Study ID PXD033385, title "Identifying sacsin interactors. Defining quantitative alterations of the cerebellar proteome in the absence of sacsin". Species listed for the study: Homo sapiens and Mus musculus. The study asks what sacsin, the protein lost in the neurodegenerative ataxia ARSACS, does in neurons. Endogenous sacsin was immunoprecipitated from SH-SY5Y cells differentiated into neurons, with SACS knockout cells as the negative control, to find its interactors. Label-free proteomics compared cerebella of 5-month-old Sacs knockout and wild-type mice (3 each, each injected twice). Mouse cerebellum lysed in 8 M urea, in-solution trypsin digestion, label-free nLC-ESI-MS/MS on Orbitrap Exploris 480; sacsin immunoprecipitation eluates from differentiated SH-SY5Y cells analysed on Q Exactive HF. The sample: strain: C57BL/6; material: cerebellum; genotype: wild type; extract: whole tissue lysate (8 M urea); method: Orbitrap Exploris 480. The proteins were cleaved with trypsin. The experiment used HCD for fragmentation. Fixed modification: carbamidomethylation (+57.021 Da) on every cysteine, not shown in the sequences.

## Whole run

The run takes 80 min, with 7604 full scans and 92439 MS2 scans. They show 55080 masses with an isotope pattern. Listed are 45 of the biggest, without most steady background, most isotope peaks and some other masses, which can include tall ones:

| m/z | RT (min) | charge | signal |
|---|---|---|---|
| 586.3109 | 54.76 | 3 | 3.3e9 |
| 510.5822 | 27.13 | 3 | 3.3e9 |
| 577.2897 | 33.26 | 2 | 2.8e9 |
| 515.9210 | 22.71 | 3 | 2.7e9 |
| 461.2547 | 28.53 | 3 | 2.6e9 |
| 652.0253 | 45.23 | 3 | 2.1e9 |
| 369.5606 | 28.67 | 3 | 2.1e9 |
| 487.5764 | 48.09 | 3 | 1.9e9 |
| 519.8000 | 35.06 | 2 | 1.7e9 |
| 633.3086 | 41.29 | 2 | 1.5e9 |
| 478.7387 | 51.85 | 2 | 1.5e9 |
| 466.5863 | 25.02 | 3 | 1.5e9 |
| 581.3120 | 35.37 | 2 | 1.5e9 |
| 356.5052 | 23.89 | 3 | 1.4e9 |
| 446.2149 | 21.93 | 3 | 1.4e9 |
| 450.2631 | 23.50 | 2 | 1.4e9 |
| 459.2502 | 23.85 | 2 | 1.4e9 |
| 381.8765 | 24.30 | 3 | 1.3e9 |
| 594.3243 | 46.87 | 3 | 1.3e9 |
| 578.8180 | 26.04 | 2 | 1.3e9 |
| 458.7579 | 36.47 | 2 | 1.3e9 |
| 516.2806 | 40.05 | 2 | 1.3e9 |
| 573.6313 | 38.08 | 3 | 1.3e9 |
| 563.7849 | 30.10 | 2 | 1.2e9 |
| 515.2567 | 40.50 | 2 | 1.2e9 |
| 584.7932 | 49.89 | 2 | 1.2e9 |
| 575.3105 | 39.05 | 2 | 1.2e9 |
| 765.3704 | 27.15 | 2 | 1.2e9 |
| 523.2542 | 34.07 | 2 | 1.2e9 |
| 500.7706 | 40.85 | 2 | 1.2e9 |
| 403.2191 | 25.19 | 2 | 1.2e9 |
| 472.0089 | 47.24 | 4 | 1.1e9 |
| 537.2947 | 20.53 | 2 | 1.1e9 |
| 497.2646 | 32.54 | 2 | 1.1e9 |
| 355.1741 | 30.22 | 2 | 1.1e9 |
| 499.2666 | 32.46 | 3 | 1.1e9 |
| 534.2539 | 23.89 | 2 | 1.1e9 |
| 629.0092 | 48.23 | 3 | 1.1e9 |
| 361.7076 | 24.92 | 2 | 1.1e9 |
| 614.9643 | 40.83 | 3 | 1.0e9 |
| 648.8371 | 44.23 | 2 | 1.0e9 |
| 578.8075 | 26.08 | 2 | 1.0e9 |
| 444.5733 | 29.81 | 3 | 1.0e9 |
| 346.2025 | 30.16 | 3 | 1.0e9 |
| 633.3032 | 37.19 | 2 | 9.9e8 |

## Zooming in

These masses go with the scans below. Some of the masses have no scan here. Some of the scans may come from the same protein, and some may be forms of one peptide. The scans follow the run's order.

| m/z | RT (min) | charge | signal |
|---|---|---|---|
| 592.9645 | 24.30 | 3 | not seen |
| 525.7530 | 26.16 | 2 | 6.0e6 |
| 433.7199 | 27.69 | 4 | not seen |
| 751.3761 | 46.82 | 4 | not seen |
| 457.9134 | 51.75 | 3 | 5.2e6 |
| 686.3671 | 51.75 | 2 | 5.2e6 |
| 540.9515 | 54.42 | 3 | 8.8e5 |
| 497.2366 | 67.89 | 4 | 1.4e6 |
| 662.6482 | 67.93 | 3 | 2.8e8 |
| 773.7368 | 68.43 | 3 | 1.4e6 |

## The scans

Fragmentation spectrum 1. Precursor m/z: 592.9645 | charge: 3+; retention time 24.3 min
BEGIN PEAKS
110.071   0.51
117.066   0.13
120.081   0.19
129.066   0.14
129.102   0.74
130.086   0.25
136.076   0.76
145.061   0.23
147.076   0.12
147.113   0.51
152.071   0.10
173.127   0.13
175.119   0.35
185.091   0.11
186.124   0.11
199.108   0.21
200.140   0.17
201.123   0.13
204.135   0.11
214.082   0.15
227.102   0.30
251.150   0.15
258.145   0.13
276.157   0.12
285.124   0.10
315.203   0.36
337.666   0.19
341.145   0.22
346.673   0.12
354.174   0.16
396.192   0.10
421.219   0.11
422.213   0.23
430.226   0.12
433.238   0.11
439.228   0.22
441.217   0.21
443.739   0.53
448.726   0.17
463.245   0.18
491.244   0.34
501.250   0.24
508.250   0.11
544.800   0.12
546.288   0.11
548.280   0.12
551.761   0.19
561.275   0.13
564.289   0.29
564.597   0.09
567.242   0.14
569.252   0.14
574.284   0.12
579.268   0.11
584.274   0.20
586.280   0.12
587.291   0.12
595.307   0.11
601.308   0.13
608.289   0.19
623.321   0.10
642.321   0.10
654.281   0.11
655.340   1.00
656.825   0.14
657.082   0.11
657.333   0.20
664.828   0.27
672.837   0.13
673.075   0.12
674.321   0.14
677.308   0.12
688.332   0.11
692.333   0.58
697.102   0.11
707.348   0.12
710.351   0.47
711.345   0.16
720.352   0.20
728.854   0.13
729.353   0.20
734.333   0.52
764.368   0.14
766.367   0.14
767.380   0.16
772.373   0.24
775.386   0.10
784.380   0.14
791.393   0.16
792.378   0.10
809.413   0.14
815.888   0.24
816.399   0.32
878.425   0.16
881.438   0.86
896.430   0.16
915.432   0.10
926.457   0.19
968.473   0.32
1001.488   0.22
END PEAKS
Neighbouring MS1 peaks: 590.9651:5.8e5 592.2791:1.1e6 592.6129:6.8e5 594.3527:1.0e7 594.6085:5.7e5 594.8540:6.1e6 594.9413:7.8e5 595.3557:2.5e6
Top hit: HLSTPSSVSPEPQDPAK
Probability: 99%
Source protein: Rho guanine nucleotide exchange factor 12 (Arhgef12, Q8R4H2)
Peak identities:
ion	m/z
y1	147.113
y3	315.203
y4	430.226
y6	655.340
y7	784.380
y8	881.438
y8(2+)	441.217
y9	968.473
y14(2+)	720.352
b2	251.150
b4	439.228
b6	623.321
b7	710.351
b8	809.413
b9	896.430
b9(2+)	448.726
b13(2+)	674.321
b16(2+)	815.888
y1-18	129.102
y1-17	130.086
y2-18	200.140
y2-17	201.123
y7-18	766.367
y14-18(2+)	711.345
b4-18	421.219
b7-18	692.333
b7-18(2+)	346.673
b8-18	791.393
b9-18	878.425
parent-17(3+)	587.291
PQD internal	341.145
PEPQD internal	567.242
Imm-H	110.071

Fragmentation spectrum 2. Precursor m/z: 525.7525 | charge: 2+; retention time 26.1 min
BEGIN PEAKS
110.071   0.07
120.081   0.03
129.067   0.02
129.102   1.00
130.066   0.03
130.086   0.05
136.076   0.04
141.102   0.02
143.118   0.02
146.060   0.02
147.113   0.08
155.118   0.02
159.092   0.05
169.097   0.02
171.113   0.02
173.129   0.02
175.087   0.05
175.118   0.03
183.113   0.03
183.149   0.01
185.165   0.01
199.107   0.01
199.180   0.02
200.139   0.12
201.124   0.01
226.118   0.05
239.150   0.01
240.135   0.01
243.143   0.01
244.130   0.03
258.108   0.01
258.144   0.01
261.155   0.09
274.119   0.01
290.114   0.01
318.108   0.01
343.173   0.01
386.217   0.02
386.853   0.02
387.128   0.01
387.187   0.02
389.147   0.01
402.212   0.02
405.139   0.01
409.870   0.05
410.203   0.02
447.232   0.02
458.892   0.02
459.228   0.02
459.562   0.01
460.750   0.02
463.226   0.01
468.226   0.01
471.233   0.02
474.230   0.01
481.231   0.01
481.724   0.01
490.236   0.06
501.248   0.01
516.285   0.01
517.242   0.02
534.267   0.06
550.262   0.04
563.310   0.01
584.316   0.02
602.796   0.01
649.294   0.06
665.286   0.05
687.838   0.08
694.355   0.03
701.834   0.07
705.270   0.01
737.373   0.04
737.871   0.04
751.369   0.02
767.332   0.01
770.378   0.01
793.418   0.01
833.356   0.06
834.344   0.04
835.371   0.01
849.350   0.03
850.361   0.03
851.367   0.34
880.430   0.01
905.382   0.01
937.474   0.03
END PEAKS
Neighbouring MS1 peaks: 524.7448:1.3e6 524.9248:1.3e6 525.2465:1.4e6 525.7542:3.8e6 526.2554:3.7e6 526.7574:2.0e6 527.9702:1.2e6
Top hit: AKW(ox)DSWNK
Probability: 50%
Not ruled out: AKWDSW(ox)NK, probability 20%
Source protein: Acyl-CoA-binding protein (Dbi, P31786), if the peptide is right
Peak identities (top candidate):
ion	m/z
y1	147.113
y2	261.155
y3	447.232
y4	534.267
y5	649.294
y6	851.367
y7(2+)	490.236
b2	200.139
b3	402.212
b4	517.242
y1-18	129.102
y1-17	130.086
y2-18	243.143
y2-17	244.130
y6-18	833.356
y6-17	834.344
y7-18(2+)	481.231
y7-17(2+)	481.724
b2-17	183.113
W(ox)DS-18 internal	387.128
DSW internal	389.147
W(ox)DS internal	405.139
Imm-W	159.092

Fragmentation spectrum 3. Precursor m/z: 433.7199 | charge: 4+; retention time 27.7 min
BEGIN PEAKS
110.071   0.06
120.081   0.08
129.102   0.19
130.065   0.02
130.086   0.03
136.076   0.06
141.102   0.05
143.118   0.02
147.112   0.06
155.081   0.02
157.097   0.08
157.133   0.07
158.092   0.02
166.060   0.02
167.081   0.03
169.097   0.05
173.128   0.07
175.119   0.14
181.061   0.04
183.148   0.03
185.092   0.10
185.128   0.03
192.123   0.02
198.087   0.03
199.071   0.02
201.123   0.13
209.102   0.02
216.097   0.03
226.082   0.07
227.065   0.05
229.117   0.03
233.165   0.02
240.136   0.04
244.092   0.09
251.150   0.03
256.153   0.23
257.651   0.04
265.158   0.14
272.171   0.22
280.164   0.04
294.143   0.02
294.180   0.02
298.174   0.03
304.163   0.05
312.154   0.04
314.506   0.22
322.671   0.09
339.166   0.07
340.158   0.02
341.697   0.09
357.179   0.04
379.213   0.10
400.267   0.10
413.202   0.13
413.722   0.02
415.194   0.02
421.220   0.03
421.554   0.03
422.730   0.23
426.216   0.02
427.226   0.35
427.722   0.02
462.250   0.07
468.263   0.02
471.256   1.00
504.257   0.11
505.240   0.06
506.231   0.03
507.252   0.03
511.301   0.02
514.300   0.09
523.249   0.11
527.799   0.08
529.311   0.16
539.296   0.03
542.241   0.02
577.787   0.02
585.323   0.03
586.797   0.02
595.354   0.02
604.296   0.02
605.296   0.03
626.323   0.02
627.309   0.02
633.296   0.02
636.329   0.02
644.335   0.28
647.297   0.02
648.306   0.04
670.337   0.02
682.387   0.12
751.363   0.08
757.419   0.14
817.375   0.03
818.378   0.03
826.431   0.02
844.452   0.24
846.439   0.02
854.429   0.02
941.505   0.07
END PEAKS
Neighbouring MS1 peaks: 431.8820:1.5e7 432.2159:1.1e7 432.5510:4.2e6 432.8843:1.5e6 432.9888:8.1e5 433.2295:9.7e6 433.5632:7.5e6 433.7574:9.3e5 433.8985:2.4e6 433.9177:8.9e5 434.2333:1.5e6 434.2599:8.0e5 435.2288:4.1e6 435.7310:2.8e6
Top hit: unidentified

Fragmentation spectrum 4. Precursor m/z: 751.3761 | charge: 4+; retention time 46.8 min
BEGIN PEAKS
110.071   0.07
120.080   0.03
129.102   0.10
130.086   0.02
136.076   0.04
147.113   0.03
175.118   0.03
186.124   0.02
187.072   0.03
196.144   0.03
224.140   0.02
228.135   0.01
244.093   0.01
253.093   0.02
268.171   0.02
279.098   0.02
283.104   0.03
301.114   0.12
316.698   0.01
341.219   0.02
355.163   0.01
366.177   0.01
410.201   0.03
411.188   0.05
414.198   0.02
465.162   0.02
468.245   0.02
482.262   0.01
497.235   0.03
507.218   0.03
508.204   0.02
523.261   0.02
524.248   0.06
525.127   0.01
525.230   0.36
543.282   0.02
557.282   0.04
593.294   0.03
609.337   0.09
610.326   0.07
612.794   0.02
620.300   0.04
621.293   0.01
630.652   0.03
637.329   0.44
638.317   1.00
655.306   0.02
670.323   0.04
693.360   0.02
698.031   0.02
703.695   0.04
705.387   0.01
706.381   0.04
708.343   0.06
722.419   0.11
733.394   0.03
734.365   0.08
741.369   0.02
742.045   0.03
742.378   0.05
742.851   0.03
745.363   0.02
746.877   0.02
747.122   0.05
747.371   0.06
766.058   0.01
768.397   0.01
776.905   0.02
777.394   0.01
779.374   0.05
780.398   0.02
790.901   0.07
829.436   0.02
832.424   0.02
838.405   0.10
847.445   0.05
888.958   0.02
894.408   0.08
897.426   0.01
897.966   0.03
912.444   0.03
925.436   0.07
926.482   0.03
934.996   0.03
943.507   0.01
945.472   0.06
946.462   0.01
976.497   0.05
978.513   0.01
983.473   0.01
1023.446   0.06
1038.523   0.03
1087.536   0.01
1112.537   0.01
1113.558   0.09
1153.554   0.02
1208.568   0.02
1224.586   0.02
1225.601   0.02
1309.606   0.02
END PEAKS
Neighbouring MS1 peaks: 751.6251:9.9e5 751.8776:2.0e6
Top hit: NGPYRQLFHPEQLITGKEDAANNYAR
Probability: 99%
Source protein: Tubulin alpha-4A chain (Tuba4a, P68368)
Peak identities:
ion	m/z
y1	175.118
y4	523.261
y6	708.343
y7	779.374
y8	894.408
y9	1023.446
y11	1208.568
y12	1309.606
y12(2+)	655.306
y14(2+)	768.397
y15(2+)	832.424
y17(2+)	945.472
y17(3+)	630.652
y19(2+)	1087.536
b7	829.436
b8	976.497
b9	1113.558
b9(2+)	557.282
b11(2+)	670.323
b12(2+)	734.365
b13(2+)	790.901
b14(2+)	847.445
b15(2+)	897.966
b16(2+)	926.482
b18(3+)	703.695
b19(3+)	742.045
b15-18(2+)	888.958
parent-18(4+)	746.877
parent-17(4+)	747.122
PEQ internal	355.163
PEQL internal	468.245
Imm-H	110.071
Imm-F	120.080
Imm-Y	136.076
b19(3+)+i	742.378
parent-17(4+)+i	747.371

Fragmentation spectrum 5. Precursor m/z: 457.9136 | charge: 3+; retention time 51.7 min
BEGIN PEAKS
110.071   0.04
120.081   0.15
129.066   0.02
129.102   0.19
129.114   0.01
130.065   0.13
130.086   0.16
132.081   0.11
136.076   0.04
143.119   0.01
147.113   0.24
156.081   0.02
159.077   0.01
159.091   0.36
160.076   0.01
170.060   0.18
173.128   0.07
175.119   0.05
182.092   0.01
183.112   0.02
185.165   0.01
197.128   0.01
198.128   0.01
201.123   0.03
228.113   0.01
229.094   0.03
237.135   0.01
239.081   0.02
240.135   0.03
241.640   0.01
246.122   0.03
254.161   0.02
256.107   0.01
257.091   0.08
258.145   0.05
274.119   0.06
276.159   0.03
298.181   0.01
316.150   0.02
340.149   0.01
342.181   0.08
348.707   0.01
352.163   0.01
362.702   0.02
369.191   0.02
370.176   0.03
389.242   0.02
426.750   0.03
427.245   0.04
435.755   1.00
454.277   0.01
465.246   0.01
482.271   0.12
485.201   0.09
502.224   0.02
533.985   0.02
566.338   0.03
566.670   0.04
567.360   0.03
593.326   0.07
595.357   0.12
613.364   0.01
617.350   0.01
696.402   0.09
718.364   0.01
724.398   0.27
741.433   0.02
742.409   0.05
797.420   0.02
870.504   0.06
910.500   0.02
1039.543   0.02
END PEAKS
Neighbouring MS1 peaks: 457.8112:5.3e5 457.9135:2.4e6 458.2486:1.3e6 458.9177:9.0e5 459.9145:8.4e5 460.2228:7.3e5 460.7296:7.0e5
Top hit: WSLDPRVELEK
Probability: 99%
Source protein: Limbic system-associated membrane protein (Lsamp, Q8BLK3)
Peak identities:
ion	m/z
y1	147.113
y3	389.242
y5	617.350
y7	870.504
y7(2+)	435.755
y10(2+)	593.326
b2	274.119
y1-18	129.102
y1-17	130.086
y2-18	258.145
y7-18(2+)	426.750
y7-17(2+)	427.245
b2-18	256.107
b3-18	369.191
a2	246.122
SL-28 internal	173.128
SL-18 internal	183.112
SL internal	201.123
PR internal	254.161
SLD internal	316.150
LDPR internal	482.271
PRVEL internal	595.357
PRVELE internal	724.398
Imm-R	129.114
Imm-W	159.091

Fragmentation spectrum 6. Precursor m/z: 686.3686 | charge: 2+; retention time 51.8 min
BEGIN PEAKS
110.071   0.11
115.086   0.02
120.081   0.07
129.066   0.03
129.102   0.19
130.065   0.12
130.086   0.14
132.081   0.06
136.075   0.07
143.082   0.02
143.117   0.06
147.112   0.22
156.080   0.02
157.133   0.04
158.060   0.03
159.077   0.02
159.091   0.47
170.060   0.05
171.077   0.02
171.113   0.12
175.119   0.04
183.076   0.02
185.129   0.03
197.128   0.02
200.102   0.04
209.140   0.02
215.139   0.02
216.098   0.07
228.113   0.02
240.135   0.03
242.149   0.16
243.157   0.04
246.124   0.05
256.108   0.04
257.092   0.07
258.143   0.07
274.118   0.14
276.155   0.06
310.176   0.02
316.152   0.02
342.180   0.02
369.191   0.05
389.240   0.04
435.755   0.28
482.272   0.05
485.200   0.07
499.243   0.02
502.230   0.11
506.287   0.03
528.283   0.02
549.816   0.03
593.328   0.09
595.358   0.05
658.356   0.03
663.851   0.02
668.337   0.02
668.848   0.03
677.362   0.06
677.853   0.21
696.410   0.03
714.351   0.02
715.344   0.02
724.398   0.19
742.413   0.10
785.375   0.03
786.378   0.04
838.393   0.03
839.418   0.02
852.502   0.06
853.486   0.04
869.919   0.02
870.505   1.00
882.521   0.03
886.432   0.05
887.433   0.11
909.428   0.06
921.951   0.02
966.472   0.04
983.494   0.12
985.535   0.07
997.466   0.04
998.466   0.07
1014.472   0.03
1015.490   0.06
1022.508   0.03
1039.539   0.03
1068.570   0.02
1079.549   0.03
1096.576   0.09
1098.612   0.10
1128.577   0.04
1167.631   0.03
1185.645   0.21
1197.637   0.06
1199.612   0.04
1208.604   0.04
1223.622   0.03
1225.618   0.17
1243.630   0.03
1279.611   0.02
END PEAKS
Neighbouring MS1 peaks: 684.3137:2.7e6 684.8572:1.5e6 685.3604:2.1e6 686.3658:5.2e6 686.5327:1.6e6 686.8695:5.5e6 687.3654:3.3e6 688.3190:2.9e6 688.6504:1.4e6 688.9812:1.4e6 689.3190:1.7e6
Same neutral mass as scan 5, at another charge and at about the same time. Shared peaks include scan 5's b2, y1, y3, y7, y7(2+) and y10(2+).
Top hit: WSLDPRVELEK
Probability: 99%
Source protein: Limbic system-associated membrane protein (Lsamp, Q8BLK3)
Peak identities:
ion	m/z
y1	147.112
y2	276.155
y3	389.240
y7	870.505
y7(2+)	435.755
y8	985.535
y9	1098.612
y9(2+)	549.816
y10	1185.645
y10(2+)	593.328
b2	274.118
b4	502.230
b8	983.494
b9	1096.576
b10	1225.618
y1-18	129.102
y1-17	130.086
y2-18	258.143
y7-18	852.502
y10-18	1167.631
b2-18	256.108
b3-18	369.191
b8-17	966.472
b9-17	1079.549
b10-17	1208.604
a2	246.124
parent-18(2+)	677.362
parent-17(2+)	677.853
SLD internal	316.152
LDPR internal	482.272
PRVEL internal	595.358
PRVELE internal	724.398
Imm-W	159.091

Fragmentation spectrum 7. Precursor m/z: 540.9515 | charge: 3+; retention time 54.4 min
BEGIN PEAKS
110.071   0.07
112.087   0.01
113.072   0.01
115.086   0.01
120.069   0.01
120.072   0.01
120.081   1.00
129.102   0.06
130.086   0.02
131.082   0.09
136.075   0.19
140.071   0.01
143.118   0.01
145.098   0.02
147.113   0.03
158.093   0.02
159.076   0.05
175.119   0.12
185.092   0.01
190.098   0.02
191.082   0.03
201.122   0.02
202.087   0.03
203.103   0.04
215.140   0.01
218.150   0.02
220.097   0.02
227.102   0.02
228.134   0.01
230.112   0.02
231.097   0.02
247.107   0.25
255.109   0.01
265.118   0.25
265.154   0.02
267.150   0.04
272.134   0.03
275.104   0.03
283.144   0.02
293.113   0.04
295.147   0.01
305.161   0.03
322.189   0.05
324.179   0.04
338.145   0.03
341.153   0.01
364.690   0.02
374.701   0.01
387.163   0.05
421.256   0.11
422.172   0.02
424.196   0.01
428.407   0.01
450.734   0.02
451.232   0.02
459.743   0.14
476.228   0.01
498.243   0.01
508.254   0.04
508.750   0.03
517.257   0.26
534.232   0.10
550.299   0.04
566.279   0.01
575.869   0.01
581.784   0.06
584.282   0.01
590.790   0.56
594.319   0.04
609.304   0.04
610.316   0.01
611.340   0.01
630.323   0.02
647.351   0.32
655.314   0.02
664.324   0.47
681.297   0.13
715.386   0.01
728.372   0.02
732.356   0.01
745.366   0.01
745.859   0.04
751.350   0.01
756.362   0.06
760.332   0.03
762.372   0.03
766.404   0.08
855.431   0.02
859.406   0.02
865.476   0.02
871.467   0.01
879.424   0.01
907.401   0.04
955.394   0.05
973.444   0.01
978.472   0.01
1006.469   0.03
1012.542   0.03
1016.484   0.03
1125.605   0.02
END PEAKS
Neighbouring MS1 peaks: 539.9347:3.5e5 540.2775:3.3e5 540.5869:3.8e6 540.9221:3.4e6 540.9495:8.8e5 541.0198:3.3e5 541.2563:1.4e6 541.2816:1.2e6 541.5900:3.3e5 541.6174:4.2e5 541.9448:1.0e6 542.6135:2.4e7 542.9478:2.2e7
Top hit: SAAEHLFVTATQFAK
Probability: 99%
Source protein: Rho guanine nucleotide exchange factor 12 (Arhgef12, Q8R4H2)
Peak identities:
ion	m/z
y1	147.113
y2	218.150
y5	594.319
y7	766.404
y8	865.476
y9	1012.542
b2	159.076
b3	230.112
b6	609.304
b7	756.362
b8	855.431
y1-18	129.102
y1-17	130.086
y2-17	201.122
y6-18	647.351
y6-18(2+)	324.179
y7-18(2+)	374.701
a2	131.082
a7	728.372
AEH internal	338.145
AEHL internal	451.232
Imm-H	110.071
Imm-F	120.081

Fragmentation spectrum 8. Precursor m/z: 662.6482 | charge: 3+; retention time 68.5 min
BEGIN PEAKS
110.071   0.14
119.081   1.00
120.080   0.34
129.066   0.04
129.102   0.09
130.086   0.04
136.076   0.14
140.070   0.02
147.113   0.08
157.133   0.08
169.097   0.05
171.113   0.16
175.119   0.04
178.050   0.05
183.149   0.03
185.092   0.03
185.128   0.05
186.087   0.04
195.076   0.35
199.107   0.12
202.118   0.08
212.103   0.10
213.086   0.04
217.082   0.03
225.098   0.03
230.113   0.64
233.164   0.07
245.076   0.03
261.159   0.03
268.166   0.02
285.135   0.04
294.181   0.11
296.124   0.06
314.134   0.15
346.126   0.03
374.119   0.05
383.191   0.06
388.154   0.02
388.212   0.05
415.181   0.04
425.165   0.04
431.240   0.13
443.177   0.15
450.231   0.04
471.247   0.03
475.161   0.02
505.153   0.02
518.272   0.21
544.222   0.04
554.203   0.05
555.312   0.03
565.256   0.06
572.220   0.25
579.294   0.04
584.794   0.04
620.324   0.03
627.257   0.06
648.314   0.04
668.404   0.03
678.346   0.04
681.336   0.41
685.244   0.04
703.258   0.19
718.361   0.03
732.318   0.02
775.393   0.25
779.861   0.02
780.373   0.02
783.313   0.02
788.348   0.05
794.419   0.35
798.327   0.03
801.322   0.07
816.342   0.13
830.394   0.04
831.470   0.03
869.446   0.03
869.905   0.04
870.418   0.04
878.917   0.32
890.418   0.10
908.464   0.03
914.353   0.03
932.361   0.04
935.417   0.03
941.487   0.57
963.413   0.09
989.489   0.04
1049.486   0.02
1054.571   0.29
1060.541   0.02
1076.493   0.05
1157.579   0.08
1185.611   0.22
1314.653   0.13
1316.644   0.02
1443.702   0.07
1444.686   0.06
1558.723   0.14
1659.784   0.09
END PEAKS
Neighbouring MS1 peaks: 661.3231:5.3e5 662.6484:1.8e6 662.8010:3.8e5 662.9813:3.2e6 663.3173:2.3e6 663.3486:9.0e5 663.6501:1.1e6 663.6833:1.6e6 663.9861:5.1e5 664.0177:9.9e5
Top hit: TQPTDEEMLFIYSHFK
Probability: 99%
Source protein: Acyl-CoA-binding protein (Dbi, P31786)
Peak identities:
ion	m/z
y1	147.113
y2	294.181
y3	431.240
y4	518.272
y5	681.336
y6	794.419
y7	941.487
y7(2+)	471.247
y8	1054.571
y9	1185.611
y10	1314.653
y11	1443.702
y12	1558.723
y12(2+)	779.861
y13	1659.784
y13(2+)	830.394
y14(2+)	878.917
b2	230.113
b7	801.322
b8	932.361
y1-18	129.102
y1-17	130.086
y9-17(2+)	584.794
y14-18(2+)	869.905
b2-18	212.103
b2-17	213.086
b7-18	783.313
b8-18	914.353
a2	202.118
PT-28 internal	171.113
PT internal	199.107
TD internal	217.082
SH internal	225.098
LF-28 internal	233.164
DE internal	245.076
LF internal	261.159
HF internal	285.135
PTD-18 internal	296.124
PTD internal	314.134
TDE internal	346.126
DEE internal	374.119
PTDE internal	443.177
PTDEE internal	572.220
PTDEEM internal	703.258
Imm-H	110.071
Imm-F	120.080
Imm-Y	136.076
Apparently also in the isolation window: AIAELGIYPAVDPLDSTSR, charge 3, m/z 663.35; its peaks: y1 175.119, b2 185.128, y4 450.231, b6 555.312, y5 565.256, y6 678.346, y7 775.393, y8 890.418, y9 989.489, y11 1157.579

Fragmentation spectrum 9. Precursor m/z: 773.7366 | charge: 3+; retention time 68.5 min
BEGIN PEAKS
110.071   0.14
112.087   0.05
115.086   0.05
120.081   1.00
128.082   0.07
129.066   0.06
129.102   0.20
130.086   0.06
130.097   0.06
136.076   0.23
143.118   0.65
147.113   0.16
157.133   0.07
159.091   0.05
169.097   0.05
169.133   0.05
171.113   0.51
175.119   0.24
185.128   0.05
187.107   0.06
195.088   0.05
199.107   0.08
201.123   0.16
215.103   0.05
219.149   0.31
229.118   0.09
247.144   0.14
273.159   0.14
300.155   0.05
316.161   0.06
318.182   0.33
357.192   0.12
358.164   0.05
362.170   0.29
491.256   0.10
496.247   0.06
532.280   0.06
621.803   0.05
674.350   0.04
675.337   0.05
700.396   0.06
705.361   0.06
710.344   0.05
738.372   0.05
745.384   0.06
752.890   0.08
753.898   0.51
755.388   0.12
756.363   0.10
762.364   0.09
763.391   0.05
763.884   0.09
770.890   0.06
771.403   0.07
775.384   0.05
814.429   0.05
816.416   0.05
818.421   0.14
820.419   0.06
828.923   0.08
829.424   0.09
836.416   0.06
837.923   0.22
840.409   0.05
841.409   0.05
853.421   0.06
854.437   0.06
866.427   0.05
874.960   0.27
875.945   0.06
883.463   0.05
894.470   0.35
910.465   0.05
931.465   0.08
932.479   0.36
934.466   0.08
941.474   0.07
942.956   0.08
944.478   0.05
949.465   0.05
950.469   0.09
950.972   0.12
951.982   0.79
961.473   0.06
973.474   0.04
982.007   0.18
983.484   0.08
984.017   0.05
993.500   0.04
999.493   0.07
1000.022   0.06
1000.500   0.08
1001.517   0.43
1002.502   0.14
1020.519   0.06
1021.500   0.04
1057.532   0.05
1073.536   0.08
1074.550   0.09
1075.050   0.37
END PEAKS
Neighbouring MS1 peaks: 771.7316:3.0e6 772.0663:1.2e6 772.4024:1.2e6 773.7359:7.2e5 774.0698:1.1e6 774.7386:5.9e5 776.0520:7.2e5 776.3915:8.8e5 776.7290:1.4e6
Top hit: AVFVDLEPTVIDEIRNGP(ox)YR
Probability: 30%
Source protein: Tubulin alpha-4A chain (Tuba4a, P68368), if the peptide is right
Peak identities:
ion	m/z
y1	175.119
y8	1020.519
y11(2+)	674.350
y14(2+)	837.923
y15(2+)	894.470
y16(2+)	951.982
y17(2+)	1001.517
y18(2+)	1075.050
b2	171.113
b3	318.182
b5	532.280
y8-18	1002.502
y14-18(2+)	828.923
y14-17(2+)	829.424
a2	143.118
VD-28 internal	187.107
PT internal	199.107
TV internal	201.123
VD internal	215.103
VF-28 internal	219.149
DL internal	229.118
VF internal	247.144
FVD internal	362.170
Imm-R-17	112.087
Imm-F	120.081
Imm-Y	136.076

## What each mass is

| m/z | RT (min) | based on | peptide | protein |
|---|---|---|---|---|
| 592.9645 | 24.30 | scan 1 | HLSTPSSVSPEPQDPAK | Arhgef12 |
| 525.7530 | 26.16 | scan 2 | AKW(ox)DSWNK (uncertain) | Dbi, if the peptide is right |
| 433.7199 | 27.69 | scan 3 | unknown | - |
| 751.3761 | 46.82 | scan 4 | NGPYRQLFHPEQLITGKEDAANNYAR | Tuba4a |
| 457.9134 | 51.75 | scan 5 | WSLDPRVELEK | Lsamp |
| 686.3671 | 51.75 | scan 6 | WSLDPRVELEK | Lsamp |
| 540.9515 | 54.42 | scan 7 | SAAEHLFVTATQFAK | Arhgef12 |
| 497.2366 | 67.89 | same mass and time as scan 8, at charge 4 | TQPTDEEMLFIYSHFK | Dbi |
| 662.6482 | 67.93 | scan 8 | TQPTDEEMLFIYSHFK | Dbi |
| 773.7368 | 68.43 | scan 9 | AVFVDLEPTVIDEIRNGP(ox)YR (only a guess) | Tuba4a, if the peptide is right |

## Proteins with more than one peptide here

- Scans 1 and 7: 2 peptides of Rho guanine nucleotide exchange factor 12 (Arhgef12, Q8R4H2). These scans cover residues 629-645 and 1203-1217 of its 1543 residues.